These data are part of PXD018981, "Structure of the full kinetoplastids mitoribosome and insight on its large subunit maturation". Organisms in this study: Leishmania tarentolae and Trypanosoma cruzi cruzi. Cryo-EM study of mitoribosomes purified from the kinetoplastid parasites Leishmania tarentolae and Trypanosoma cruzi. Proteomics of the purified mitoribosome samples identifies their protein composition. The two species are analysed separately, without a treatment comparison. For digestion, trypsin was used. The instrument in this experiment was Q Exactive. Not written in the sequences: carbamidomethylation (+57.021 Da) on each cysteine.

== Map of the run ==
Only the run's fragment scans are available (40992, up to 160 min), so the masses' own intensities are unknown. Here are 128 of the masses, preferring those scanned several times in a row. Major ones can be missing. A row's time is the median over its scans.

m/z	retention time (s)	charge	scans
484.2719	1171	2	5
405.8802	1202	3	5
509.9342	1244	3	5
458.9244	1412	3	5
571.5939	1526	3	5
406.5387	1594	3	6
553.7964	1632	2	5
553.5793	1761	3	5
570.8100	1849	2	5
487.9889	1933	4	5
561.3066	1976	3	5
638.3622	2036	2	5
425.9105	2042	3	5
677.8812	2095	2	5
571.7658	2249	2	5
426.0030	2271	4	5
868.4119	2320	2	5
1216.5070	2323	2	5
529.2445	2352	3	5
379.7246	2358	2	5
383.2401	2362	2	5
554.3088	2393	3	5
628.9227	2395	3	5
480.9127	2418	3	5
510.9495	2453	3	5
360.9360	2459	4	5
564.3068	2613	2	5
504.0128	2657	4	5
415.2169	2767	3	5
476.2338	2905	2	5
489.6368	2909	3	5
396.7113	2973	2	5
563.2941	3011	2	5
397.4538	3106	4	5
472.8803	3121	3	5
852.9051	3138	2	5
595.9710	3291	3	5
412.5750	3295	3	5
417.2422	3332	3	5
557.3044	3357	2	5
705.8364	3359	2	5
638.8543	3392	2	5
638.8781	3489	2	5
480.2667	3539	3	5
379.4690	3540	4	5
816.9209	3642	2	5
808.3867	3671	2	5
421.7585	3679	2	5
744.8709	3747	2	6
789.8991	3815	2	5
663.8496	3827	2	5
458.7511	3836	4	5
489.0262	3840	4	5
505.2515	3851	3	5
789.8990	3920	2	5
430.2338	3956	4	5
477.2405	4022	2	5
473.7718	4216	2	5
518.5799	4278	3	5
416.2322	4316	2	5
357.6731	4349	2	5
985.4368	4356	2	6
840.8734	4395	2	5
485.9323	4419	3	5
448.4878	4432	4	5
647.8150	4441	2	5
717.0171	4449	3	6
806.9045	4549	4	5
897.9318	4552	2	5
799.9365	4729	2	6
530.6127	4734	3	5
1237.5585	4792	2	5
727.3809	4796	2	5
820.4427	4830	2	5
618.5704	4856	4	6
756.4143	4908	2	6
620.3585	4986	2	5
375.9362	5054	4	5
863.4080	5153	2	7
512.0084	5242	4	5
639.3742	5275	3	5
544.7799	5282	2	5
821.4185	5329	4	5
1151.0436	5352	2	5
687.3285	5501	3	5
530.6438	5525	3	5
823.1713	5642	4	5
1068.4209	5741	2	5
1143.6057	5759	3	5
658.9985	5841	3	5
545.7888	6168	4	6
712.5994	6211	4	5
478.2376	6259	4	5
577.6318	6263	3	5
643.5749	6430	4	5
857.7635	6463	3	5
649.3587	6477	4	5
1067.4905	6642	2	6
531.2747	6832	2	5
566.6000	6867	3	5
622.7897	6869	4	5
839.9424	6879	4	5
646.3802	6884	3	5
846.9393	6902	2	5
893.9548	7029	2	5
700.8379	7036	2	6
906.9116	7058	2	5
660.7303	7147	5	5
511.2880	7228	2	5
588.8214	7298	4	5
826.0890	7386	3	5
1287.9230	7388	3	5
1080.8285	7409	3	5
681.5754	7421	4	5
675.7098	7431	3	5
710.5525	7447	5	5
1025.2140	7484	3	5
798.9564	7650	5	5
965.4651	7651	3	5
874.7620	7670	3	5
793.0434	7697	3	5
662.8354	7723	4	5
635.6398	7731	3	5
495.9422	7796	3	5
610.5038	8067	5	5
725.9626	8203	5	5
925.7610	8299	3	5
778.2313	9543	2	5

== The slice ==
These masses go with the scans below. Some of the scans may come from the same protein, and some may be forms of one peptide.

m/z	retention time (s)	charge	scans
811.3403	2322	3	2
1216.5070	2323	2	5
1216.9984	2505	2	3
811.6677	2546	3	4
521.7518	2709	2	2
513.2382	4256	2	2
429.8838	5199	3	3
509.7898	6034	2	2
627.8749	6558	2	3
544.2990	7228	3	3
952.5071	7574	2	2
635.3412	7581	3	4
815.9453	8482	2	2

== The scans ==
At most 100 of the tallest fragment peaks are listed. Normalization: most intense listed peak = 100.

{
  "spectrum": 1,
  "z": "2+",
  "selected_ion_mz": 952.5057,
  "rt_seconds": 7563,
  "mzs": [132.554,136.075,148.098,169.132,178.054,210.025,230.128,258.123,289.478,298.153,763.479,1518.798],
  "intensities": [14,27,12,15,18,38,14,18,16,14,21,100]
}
Matched peaks: imm(Y) (136.08); a2 (230.13); b2 (258.12); y6 (763.48); y12 (1518.80)
Putative IDs:
* AWKPEEVWDKALLYR [0.60]

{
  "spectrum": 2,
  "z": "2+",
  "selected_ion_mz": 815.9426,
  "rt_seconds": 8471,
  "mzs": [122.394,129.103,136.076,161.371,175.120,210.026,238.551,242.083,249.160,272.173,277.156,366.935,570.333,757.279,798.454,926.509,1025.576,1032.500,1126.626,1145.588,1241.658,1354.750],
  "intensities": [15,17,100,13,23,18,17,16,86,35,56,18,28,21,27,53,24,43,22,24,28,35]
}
Matched peaks: imm(Y) (136.08); y1 (175.12); a2 (249.16); y2 (272.17); b2 (277.16); y5 (570.33); y7 (798.45); y8 (926.51); y9 (1025.58); y10 (1126.63); y11 (1241.66); y12 (1354.75)
Putative IDs:
* YILDTVQEVNLAPR [0.99]

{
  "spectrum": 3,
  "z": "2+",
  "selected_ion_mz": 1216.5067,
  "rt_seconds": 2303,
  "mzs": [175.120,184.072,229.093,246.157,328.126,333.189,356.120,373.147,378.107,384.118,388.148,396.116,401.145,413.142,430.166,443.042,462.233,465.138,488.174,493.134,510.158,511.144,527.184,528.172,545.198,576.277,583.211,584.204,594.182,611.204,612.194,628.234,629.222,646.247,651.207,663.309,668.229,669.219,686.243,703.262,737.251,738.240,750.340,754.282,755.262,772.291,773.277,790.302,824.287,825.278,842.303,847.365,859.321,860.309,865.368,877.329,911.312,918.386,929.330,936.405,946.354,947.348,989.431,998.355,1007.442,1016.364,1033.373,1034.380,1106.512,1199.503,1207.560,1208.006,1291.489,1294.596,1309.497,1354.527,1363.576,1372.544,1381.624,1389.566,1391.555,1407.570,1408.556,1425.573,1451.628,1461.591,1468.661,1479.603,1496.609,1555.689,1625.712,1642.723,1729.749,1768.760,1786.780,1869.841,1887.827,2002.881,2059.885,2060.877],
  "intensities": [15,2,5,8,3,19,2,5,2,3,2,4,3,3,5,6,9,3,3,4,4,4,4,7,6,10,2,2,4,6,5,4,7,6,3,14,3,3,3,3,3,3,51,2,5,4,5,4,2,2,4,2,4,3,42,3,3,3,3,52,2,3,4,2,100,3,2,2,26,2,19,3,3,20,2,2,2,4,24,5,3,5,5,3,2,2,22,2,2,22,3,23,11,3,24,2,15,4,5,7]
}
Matched peaks: y1 (175.12); NN internal (229.09); y2 (246.16); y3 (333.19); b4-NH3 (356.12); b4 (373.15); NGDT internal (388.15); NNGD internal (401.15); b5-NH3 (413.14); b5 (430.17); y4 (462.23); b6-H2O (527.18); b6-NH3 (528.17); b6 (545.20); y5 (576.28); b7-H2O (628.23); b7-NH3 (629.22); b7 (646.25); y6 (663.31); b8-NH3 (686.24); b8 (703.26); y7 (750.34); b9-H2O (772.29); b9-NH3 (773.28); b9 (790.30); y8-H2O (847.37); b10-H2O (859.32); b10-NH3 (860.31); y8 (865.37); b10 (877.33); y9-H2O (918.39); y9 (936.41); b11-H2O (946.35); b11-NH3 (947.35); y10-H2O (989.43); y10 (1007.44); b12-H2O (1033.37); b12-NH3 (1034.38); y11 (1106.51); y12 (1207.56); precursor-NH3 2+ (1208.01); y13 (1294.60); b15-NH3 (1309.50); y14 (1381.62); b16-H2O (1407.57); b16-NH3 (1408.56); b16 (1425.57); y15-NH3 (1451.63); y15 (1468.66); b17-NH3 (1479.60); b17 (1496.61); y16 (1555.69); y17-NH3 (1625.71); y17 (1642.72); y18 (1729.75); y19-H2O (1768.76); y19 (1786.78); y20 (1887.83); y22 (2059.89); y22 13C (2060.88)
Putative IDs:
* GSNNGDTGSSSSSSTVAADSSNESAR [0.99]

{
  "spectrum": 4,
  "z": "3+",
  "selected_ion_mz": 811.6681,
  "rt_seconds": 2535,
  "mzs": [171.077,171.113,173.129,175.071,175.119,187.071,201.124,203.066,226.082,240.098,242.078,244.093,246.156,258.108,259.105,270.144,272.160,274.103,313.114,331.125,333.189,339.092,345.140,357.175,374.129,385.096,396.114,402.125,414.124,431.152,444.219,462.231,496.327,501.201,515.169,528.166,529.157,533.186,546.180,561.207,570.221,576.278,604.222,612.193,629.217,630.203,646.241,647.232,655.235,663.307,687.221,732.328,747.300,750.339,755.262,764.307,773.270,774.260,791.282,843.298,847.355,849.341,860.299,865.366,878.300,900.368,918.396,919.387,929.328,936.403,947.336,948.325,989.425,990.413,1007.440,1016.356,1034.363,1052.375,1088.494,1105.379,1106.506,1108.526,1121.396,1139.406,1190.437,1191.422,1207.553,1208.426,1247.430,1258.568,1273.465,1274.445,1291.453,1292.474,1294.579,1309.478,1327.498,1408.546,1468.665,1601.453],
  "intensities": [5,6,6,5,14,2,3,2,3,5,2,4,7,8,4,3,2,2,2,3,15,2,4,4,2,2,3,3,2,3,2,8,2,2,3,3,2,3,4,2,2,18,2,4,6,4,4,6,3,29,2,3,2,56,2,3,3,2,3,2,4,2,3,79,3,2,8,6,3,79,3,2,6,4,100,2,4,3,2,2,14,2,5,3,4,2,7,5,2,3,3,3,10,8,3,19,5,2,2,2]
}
Against scan 3, this peptide measures about 0.98 Da heavier. Recurring here: scan 3's y7, y8, y9, y10, y11, y12, y13 and y15. Moved by the same mass: scan 3's b4 to 374.13, b5 to 431.15, b6 to 546.18, b7 to 647.23, b9 to 791.28.
Matched peaks: VA internal (171.11); TV-CO internal (173.13); SS internal (175.07); y1 (175.12); AD internal (187.07); TV internal (201.12); DS internal (203.07); NE-H2O internal (226.08); b3-NH3 (242.08); NE internal (244.09); y2 (246.16); AAD internal (258.11); b3 (259.11); TVA internal (272.16); GDT internal (274.10); SNE-H2O internal (313.11); SNE internal (331.13); y3 (333.19); AADS internal (345.14); VAAD internal (357.18); b4 (374.13); NN(deam)GD internal (402.13); b5-NH3 (414.12); b5 (431.15); y4-H2O (444.22); y4 (462.23); b6-H2O (528.17); b6-NH3 (529.16); b6 (546.18); y5 (576.28); b7-H2O (629.22); b7-NH3 (630.20); b7 (647.23); y6 (663.31); b8-NH3 (687.22); y7-H2O (732.33); y7 (750.34); b9-H2O (773.27); b9-NH3 (774.26); b9 (791.28); y8-H2O (847.36); b10-H2O (860.30); y8 (865.37); y9-H2O (918.40); y9-NH3 (919.39); y9 (936.40); b11-H2O (947.34); b11-NH3 (948.33); y10-H2O (989.43); y10-NH3 (990.41); y10 (1007.44); b12-H2O (1034.36); b12 (1052.38); y11-H2O (1088.49); y11 (1106.51); b13-H2O (1121.40); b13 (1139.41); y12 (1207.55); b14-H2O (1208.43); y13 (1294.58); b15-H2O (1309.48); b15 (1327.50); b16-H2O (1408.55); y15 (1468.67)
Putative IDs:
* GSNN(deam)GDTGSSSSSSTVAADSSNESAR [0.85]
* GSN(deam)NGDTGSSSSSSTVAADSSNESAR [0.10]

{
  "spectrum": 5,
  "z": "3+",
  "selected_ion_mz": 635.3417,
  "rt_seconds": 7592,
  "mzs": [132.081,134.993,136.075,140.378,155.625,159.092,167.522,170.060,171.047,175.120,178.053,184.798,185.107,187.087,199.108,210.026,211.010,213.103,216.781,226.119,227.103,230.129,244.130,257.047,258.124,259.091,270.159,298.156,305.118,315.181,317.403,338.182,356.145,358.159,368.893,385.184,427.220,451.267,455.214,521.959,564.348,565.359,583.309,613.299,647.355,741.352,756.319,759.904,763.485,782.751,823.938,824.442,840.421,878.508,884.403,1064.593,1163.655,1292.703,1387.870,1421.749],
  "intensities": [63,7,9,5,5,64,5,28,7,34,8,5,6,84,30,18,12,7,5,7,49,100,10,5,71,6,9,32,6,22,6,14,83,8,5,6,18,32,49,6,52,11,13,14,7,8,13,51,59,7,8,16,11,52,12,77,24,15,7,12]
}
Matched peaks: imm(Y) (136.08); imm(W) (159.09); y1 (175.12); PE-CO internal (199.11); PE internal (227.10); a2 (230.13); DK internal (244.13); b2 (258.12); EE internal (259.09); WK internal (315.18); y2 (338.18); PEE internal (356.15); EEV internal (358.16); y3 (451.27); PEEV internal (455.21); y4 (564.35); b6 (741.35); PEEVWD internal (756.32); y12 2+ (759.90); y6 (763.49); y13 2+ (823.94); b7 (840.42); y7 (878.51); y8 (1064.59); y9 (1163.66); y10 (1292.70); y11 (1421.75)
Putative IDs:
* AWKPEEVWDKALLYR [0.99]

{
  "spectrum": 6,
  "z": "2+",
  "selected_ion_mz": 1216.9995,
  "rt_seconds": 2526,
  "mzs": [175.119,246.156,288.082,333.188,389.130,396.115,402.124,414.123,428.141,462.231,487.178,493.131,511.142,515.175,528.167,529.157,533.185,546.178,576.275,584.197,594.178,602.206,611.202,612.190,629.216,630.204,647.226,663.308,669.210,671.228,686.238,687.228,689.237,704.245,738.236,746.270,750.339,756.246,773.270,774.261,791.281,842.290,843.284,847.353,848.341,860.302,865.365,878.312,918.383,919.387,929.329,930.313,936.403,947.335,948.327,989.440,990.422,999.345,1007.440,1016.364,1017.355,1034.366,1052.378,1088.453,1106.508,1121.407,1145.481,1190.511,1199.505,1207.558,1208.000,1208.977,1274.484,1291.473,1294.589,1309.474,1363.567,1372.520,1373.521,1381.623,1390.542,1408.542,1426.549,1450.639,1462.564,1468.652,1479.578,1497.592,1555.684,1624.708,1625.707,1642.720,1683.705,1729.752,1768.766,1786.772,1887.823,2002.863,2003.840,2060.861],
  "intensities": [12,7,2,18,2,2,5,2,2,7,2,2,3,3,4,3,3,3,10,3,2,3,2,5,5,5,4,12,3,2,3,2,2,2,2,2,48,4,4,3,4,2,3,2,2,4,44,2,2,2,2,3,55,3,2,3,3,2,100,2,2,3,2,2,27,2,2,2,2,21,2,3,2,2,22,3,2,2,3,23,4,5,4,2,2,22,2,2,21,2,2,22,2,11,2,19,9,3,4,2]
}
The same neutral mass as scan 4, at another charge and at about the same time. Recurring here: that scan's y7, y8, y9, y10, y11, y12, y13 and y15.
Matched peaks: y1 (175.12); y2 (246.16); N(deam)GD internal (288.08); y3 (333.19); N(deam)GDT internal (389.13); NN(deam)GD internal (402.12); b5-NH3 (414.12); y4 (462.23); b6-H2O (528.17); b6-NH3 (529.16); b6 (546.18); y5 (576.28); b7-H2O (629.22); b7-NH3 (630.20); b7 (647.23); y6 (663.31); b8-H2O (686.24); b8-NH3 (687.23); b8 (704.25); y7 (750.34); b9-H2O (773.27); b9-NH3 (774.26); b9 (791.28); y8-H2O (847.35); y8-NH3 (848.34); b10-H2O (860.30); y8 (865.37); b10 (878.31); y9 (936.40); b11-H2O (947.34); b11-NH3 (948.33); y10-NH3 (990.42); y10 (1007.44); b12-H2O (1034.37); b12 (1052.38); y11 (1106.51); b13-H2O (1121.41); y12 (1207.56); precursor-H2O 2+ (1208.00); y13 (1294.59); b15-H2O (1309.47); y14 (1381.62); b16-H2O (1408.54); b16 (1426.55); y15-H2O (1450.64); y15 (1468.65); b17-H2O (1479.58); b17 (1497.59); y16 (1555.68); y17-H2O (1624.71); y17-H2O 13C (1625.71); y17 (1642.72); y18 (1729.75); y19-H2O (1768.77); y19 (1786.77); y20 (1887.82); y21 (2002.86)
Putative IDs:
* GSNN(deam)GDTGSSSSSSTVAADSSNESAR [0.55]
* GSN(deam)NGDTGSSSSSSTVAADSSNESAR [0.35]

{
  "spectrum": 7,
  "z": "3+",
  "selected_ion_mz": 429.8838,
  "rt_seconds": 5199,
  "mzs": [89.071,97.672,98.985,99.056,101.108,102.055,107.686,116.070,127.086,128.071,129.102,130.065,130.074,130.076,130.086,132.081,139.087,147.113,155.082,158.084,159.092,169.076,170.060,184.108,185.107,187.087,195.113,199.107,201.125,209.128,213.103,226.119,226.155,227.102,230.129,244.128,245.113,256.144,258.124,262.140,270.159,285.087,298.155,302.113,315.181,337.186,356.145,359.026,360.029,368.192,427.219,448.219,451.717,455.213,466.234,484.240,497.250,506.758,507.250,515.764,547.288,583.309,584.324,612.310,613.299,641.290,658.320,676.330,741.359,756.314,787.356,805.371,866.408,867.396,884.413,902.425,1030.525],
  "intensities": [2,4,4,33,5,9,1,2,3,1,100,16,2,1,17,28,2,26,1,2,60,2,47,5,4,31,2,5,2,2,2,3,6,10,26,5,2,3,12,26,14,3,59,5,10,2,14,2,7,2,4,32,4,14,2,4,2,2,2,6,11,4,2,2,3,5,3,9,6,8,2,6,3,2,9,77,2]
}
Against scan 5, this peptide measures about 616.37 Da lighter. The peaks in common include that scan's b2 and b6. Shifted by that mass: scan 5's y6 to 147.11 (y1 here), y7 to 262.14 (y2 here), y8 to 448.22 (y3 here), y9 to 547.29 (y4 here), y10 to 676.33 (y5 here).
Matched peaks: imm(K) (101.11); imm(E) (102.06); y1-H2O (129.10); y1-NH3 (130.09); y1 (147.11); imm(W) (159.09); PE-CO internal (199.11); KP internal (226.16); PE internal (227.10); a2 (230.13); y2-H2O (244.13); y2-NH3 (245.11); b2 (258.12); y2 (262.14); WD internal (302.11); WK internal (315.18); PEE internal (356.15); y3 (448.22); y7 2+ (451.72); PEEV internal (455.21); KPEE internal (484.24); y8-H2O 2+ (506.76); y8-NH3 2+ (507.25); y8 2+ (515.76); y4 (547.29); b5 (612.31); PEEVW internal (641.29); y5-H2O (658.32); y5 (676.33); b6 (741.36); y6-H2O (787.36); y6 (805.37); y7-H2O (884.41); y7 (902.43); y8 (1030.53)
Putative IDs:
* AWKPEEVWDK [0.99]

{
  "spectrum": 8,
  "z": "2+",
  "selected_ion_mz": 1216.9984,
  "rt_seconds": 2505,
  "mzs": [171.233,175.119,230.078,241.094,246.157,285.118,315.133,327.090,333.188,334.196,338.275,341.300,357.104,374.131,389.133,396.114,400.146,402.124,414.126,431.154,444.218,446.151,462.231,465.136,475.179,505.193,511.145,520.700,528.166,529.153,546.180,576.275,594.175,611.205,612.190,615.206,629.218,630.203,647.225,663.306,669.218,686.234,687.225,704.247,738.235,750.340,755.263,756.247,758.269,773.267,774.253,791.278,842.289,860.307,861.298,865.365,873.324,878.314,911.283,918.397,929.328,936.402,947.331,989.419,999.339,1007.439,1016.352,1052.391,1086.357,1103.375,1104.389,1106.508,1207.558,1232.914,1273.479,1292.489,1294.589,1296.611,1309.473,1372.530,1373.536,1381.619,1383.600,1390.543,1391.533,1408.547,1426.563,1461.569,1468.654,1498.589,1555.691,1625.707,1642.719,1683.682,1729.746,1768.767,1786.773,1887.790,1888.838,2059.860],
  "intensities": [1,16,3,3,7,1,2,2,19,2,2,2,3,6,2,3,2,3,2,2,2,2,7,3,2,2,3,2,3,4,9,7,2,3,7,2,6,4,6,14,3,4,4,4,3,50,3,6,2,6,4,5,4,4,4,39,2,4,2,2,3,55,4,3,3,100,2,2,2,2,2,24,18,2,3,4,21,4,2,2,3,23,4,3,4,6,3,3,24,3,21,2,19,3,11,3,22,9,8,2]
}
Same neutral mass as scan 4, in a different charge state. Shared peaks include that scan's y7, y8, y9, y10, y11, y12, y13 and y15.
Matched peaks: y1 (175.12); NN(deam) internal (230.08); b3-H2O (241.09); y2 (246.16); y3 (333.19); b4-NH3 (357.10); b4 (374.13); N(deam)GDT internal (389.13); NN(deam)GD internal (402.12); b5-NH3 (414.13); b5 (431.15); y4-H2O (444.22); y4 (462.23); b6-H2O (528.17); b6-NH3 (529.15); b6 (546.18); y5 (576.28); b7-H2O (629.22); b7-NH3 (630.20); b7 (647.23); y6 (663.31); b8-H2O (686.23); b8-NH3 (687.23); b8 (704.25); y7 (750.34); b9-H2O (773.27); b9-NH3 (774.25); b9 (791.28); b10-H2O (860.31); y8 (865.37); b10 (878.31); y9-H2O (918.40); y9 (936.40); b11-H2O (947.33); y10 (1007.44); y11 (1106.51); y12 (1207.56); y13 (1294.59); b15-H2O (1309.47); y14 (1381.62); b16-H2O (1408.55); b16 (1426.56); y15 (1468.65); y16 (1555.69); y17 (1642.72); y18 (1729.75); y19-H2O (1768.77); y19 (1786.77); y22 (2059.86)
Putative IDs:
* GSNN(deam)GDTGSSSSSSTVAADSSNESAR [0.95]

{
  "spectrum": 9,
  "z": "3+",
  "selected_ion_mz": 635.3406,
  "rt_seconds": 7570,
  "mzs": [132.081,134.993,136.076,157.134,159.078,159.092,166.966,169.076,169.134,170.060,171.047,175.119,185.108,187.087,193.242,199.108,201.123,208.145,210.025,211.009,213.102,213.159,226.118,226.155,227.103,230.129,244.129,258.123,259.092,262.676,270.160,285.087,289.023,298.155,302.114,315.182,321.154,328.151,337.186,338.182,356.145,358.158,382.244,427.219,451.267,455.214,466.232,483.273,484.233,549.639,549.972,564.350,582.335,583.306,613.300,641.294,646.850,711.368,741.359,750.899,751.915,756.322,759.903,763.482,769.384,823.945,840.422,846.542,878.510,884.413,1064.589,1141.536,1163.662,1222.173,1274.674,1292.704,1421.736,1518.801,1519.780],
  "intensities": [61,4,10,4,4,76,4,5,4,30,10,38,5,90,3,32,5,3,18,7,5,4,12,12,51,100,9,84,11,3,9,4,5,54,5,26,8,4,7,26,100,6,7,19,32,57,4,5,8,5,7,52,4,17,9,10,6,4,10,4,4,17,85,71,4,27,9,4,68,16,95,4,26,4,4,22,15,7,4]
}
The same precursor as scan 5 and at about the same time. Recurring here: scan 5's y6, y7, y8, y9, y10, y11, y12 2+ and y13 2+.
Matched peaks: imm(Y) (136.08); imm(W) (159.09); y1 (175.12); PE-CO internal (199.11); KP internal (226.16); PE internal (227.10); a2 (230.13); DK internal (244.13); b2 (258.12); EE internal (259.09); WD internal (302.11); WK internal (315.18); y2-NH3 (321.15); y2 (338.18); PEE internal (356.15); EEV internal (358.16); y6 2+ (382.24); y3 (451.27); PEEV internal (455.21); b4 (483.27); y13 3+ (549.64); y13 3+ 13C (549.97); y4 (564.35); y9 2+ (582.34); PEEVW internal (641.29); y10 2+ (646.85); y11 2+ (711.37); b6 (741.36); y12-H2O 2+ (750.90); PEEVWD internal (756.32); y12 2+ (759.90); y6 (763.48); y13 2+ (823.95); b7 (840.42); y7 (878.51); y8 (1064.59); b9 (1141.54); y9 (1163.66); y10-H2O (1274.67); y10 (1292.70); y11 (1421.74); y12 (1518.80)
Putative IDs:
* AWKPEEVWDKALLYR [0.98]

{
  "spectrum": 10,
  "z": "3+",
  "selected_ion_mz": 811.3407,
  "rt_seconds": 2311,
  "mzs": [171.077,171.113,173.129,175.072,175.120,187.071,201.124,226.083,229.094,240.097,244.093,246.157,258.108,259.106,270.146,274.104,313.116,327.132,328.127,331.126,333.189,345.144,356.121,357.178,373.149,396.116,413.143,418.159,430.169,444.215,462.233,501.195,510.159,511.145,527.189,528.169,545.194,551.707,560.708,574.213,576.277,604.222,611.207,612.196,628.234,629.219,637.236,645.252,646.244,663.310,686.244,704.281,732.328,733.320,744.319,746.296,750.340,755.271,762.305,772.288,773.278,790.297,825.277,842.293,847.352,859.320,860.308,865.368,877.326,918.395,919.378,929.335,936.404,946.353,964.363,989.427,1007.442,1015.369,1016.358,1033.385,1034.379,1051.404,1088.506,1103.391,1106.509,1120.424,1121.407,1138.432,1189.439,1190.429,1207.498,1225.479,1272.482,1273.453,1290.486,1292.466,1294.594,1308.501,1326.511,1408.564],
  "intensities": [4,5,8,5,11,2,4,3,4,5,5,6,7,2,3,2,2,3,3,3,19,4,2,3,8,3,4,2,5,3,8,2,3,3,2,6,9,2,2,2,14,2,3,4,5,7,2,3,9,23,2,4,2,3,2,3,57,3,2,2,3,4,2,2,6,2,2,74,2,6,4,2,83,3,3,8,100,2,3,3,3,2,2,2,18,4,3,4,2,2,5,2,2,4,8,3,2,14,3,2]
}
The same neutral mass as scan 3, in a different charge state and at about the same time. Shared peaks include that scan's y5, y6, y7, y8, y9, y10, y11 and y13.
Matched peaks: VA internal (171.11); TV-CO internal (173.13); SS internal (175.07); y1 (175.12); AD internal (187.07); TV internal (201.12); NE-H2O internal (226.08); NN internal (229.09); NE internal (244.09); y2 (246.16); AAD internal (258.11); b3 (259.11); GDT internal (274.10); SNE-H2O internal (313.12); SNE internal (331.13); y3 (333.19); AADS internal (345.14); b4-NH3 (356.12); VAAD internal (357.18); b4 (373.15); b5-NH3 (413.14); SSNE internal (418.16); b5 (430.17); y4-H2O (444.22); y4 (462.23); b6-H2O (527.19); b6-NH3 (528.17); b6 (545.19); y5 (576.28); b7-H2O (628.23); b7-NH3 (629.22); b7 (646.24); y6 (663.31); b8-NH3 (686.24); y7-H2O (732.33); y7-NH3 (733.32); y7 (750.34); a9 (762.31); b9-H2O (772.29); b9-NH3 (773.28); b9 (790.30); y8-H2O (847.35); b10-H2O (859.32); b10-NH3 (860.31); y8 (865.37); b10 (877.33); y9-H2O (918.40); y9-NH3 (919.38); y9 (936.40); b11-H2O (946.35); b11 (964.36); y10-H2O (989.43); y10 (1007.44); b12-H2O (1033.39); b12-NH3 (1034.38); b12 (1051.40); y11-H2O (1088.51); y11 (1106.51); b13-H2O (1120.42); b13-NH3 (1121.41); b13 (1138.43); y13 (1294.59); b15-H2O (1308.50); b15 (1326.51); b16-NH3 (1408.56)
Putative IDs:
* GSNNGDTGSSSSSSTVAADSSNESAR [0.99]

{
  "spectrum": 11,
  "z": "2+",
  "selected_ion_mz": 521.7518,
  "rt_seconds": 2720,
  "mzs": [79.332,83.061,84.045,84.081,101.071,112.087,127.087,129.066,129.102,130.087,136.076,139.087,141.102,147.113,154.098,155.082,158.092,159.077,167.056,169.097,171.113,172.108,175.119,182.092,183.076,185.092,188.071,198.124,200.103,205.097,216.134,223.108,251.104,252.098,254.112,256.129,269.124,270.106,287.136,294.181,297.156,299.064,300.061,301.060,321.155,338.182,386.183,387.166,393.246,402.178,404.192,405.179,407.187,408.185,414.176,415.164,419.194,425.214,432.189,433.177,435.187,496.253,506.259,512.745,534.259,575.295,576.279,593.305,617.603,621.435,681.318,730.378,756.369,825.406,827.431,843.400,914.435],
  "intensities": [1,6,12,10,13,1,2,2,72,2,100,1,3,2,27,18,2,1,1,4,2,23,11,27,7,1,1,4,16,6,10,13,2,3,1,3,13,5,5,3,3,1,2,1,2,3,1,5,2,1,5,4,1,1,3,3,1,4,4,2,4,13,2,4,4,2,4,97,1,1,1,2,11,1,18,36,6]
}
Matched peaks: imm(Q-NH3) (84.05); a1 (101.07); imm(R-NH3) (112.09); imm(Y) (136.08); PA-CO internal (141.10); y1-NH3 (158.09); AS internal (159.08); PA internal (169.10); a2 (172.11); y1 (175.12); b2-H2O (182.09); b2-NH3 (183.08); b2 (200.10); SY-CO internal (223.11); SY internal (251.10); PAS internal (256.13); b3-H2O (269.12); b3-NH3 (270.11); b3 (287.14); y5 2+ (297.16); y2-NH3 (321.16); y2 (338.18); y3-NH3 (408.19); ASYP internal (419.19); y3 (425.21); b4-H2O (432.19); b4-NH3 (433.18); y4 (496.25); precursor-H2O 2+ (512.75); y5-H2O (575.30); y5-NH3 (576.28); y5 (593.31); y6 (756.37); y7 (843.40); y8 (914.44)
Putative IDs:
* QASYPASYR [0.99]

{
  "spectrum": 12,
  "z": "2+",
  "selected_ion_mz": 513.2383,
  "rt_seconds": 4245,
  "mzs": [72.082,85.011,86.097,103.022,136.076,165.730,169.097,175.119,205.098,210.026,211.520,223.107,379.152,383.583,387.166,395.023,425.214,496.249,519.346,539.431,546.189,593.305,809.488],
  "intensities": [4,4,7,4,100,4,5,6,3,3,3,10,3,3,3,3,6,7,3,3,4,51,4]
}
Against scan 11, this peptide measures about 17.03 Da lighter. The peaks in common include that scan's y1, y3, y4 and y5.
Matched peaks: imm(Y) (136.08); PA internal (169.10); y1 (175.12); y3 (425.21); y4 (496.25); y5 (593.31)
Putative IDs:
* (pyro)-QASYPASYR [0.98]

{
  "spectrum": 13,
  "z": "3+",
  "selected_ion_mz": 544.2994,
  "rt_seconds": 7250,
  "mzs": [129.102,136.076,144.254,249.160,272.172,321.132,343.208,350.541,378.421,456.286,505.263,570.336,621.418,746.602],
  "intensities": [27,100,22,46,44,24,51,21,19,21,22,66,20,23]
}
Matched peaks: imm(Y) (136.08); a2 (249.16); y2 (272.17); y3 (343.21); y4 (456.29); b4 (505.26); y5 (570.34)
Putative IDs:
* YILDTVQEVNLAPR [0.90]

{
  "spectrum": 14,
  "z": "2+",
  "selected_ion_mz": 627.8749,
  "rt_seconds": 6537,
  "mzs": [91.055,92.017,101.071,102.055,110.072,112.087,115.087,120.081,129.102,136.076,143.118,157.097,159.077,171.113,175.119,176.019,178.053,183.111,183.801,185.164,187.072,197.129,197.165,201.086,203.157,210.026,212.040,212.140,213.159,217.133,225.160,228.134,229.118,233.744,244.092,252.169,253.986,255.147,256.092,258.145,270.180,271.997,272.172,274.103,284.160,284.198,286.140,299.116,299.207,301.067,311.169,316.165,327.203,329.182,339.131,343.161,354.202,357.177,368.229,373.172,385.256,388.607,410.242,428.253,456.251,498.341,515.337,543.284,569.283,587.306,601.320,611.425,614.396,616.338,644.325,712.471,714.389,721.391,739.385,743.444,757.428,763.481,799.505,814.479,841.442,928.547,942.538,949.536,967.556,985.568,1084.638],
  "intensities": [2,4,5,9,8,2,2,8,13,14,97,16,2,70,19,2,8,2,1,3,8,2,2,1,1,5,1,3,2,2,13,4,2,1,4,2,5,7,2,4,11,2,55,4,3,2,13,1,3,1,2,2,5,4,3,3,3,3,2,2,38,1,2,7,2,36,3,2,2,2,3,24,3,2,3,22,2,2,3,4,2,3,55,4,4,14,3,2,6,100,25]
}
Matched peaks: imm(E) (102.06); imm(R-NH3) (112.09); VG-CO internal (129.10); a2 (143.12); VG internal (157.10); GE-CO internal (159.08); b2 (171.11); y1 (175.12); IV-CO internal (185.16); GE internal (187.07); IV internal (213.16); b3-H2O (252.17); y2-NH3 (255.15); GES-H2O internal (256.09); b3 (270.18); y2 (272.17); GES internal (274.10); VGE internal (286.14); a4 (299.21); b4 (327.20); y3-NH3 (368.23); VGES internal (373.17); y3 (385.26); y4 (498.34); b6 (543.28); y5 (611.43); b7 (644.33); y6 (712.47); y7 (799.51); y8 (928.55); y9-H2O (967.56); y9 (985.57); y10 (1084.64)
Putative IDs:
* GIVGESTLIIPR [0.99]

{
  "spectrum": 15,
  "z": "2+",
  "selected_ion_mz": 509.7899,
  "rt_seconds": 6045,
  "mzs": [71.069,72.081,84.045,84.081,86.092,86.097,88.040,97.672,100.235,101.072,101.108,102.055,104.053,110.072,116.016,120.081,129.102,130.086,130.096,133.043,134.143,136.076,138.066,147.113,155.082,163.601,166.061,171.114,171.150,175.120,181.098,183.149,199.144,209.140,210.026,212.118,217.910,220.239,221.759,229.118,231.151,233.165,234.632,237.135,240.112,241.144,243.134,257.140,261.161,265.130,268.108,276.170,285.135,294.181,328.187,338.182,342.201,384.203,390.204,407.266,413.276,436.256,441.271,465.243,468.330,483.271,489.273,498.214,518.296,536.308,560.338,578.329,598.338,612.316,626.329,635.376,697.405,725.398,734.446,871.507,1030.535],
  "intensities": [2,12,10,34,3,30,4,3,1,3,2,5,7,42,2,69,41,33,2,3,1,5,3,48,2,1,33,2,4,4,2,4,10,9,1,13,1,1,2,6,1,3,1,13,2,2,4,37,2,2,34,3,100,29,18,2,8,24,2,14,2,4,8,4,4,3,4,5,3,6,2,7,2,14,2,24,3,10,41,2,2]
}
Matched peaks: imm(V) (72.08); imm(E-H2O) (84.05); imm(K-NH3) (84.08); imm(L/I) (86.10); imm(K) (101.11); imm(E) (102.06); imm(H) (110.07); imm(F) (120.08); y1-H2O (129.10); y1-NH3 (130.09); y1 (147.11); VV-CO internal (171.15); VV internal (199.14); HV-CO internal (209.14); VE internal (229.12); LF-CO internal (233.17); HV internal (237.14); EL internal (243.13); a2 (257.14); LF internal (261.16); y2-H2O (276.17); b2 (285.14); y2 (294.18); VVE internal (328.19); VEL internal (342.20); b3 (384.20); ELF internal (390.20); y3 (407.27); y7 2+ (436.26); VVEL internal (441.27); HVVE internal (465.24); b4 (483.27); VELF internal (489.27); y4-H2O (518.30); y4 (536.31); b5 (612.32); y5 (635.38); a6 (697.41); b6 (725.40); y6 (734.45); y7 (871.51)
Putative IDs:
* FHVVELFK [0.99]

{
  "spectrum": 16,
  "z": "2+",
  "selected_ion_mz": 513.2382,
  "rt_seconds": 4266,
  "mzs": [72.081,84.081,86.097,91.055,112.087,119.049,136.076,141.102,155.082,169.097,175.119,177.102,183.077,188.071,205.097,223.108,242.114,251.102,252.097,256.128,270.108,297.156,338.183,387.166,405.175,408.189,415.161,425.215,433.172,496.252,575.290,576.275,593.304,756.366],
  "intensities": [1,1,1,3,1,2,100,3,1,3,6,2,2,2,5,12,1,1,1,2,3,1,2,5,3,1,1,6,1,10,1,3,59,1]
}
Same precursor as scan 12 and at about the same time. Shared peaks include that scan's y1, y3, y4 and y5.
Matched peaks: imm(R-NH3) (112.09); imm(Y) (136.08); PA-CO internal (141.10); a2 (155.08); PA internal (169.10); y1 (175.12); b2 (183.08); SY-CO internal (223.11); a3 (242.11); SY internal (251.10); b3-H2O (252.10); PAS internal (256.13); b3 (270.11); y5 2+ (297.16); y2 (338.18); a4 (405.18); y3-NH3 (408.19); b4-H2O (415.16); y3 (425.22); b4 (433.17); y4 (496.25); y5-H2O (575.29); y5-NH3 (576.28); y5 (593.30); y6 (756.37)
Putative IDs:
* (pyro)-QASYPASYR [0.99]

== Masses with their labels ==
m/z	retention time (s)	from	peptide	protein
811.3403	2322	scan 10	GSNNGDTGSSSSSSTVAADSSNESAR	Mitochondrial RNA binding complex 1 subunit (A0A640KWS6)
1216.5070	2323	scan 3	GSNNGDTGSSSSSSTVAADSSNESAR	Mitochondrial RNA binding complex 1 subunit (A0A640KWS6)
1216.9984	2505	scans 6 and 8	GSNN(deam)GDTGSSSSSSTVAADSSNESAR	Mitochondrial RNA binding complex 1 subunit (A0A640KWS6)
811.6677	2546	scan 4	GSNN(deam)GDTGSSSSSSTVAADSSNESAR (site uncertain)	Mitochondrial RNA binding complex 1 subunit (A0A640KWS6)
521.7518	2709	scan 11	QASYPASYR	Mitochondrial RNA binding complex 1 subunit (A0A640KWS6)
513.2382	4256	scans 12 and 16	(pyro)-QASYPASYR	Mitochondrial RNA binding complex 1 subunit (A0A640KWS6)
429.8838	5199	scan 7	AWKPEEVWDK	Mitochondrial RNA binding complex 1 subunit (A0A640KWS6)
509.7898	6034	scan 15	FHVVELFK	Mitochondrial RNA binding complex 1 subunit (A0A640KWS6)
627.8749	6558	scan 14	GIVGESTLIIPR	Mitochondrial RNA binding complex 1 subunit (A0A640KWS6)
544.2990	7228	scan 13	YILDTVQEVNLAPR	Mitochondrial RNA binding complex 1 subunit (A0A640KWS6)
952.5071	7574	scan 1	AWKPEEVWDKALLYR (uncertain)	Mitochondrial RNA binding complex 1 subunit (A0A640KWS6), if the peptide is right
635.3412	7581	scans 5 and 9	AWKPEEVWDKALLYR	Mitochondrial RNA binding complex 1 subunit (A0A640KWS6)
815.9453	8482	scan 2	YILDTVQEVNLAPR	Mitochondrial RNA binding complex 1 subunit (A0A640KWS6)

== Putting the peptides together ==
- Scans 2, 3, 4, 5, 6, 7, 8, 9, 10, 11, 12, 13, 14, 15 and 16: 7 peptides of Mitochondrial RNA binding complex 1 subunit (LtaPh_3327400, A0A640KWS6). These scans cover residues 289-296, 303-317 and 324-384 of its 845 residues. Scan 1 may belong here too.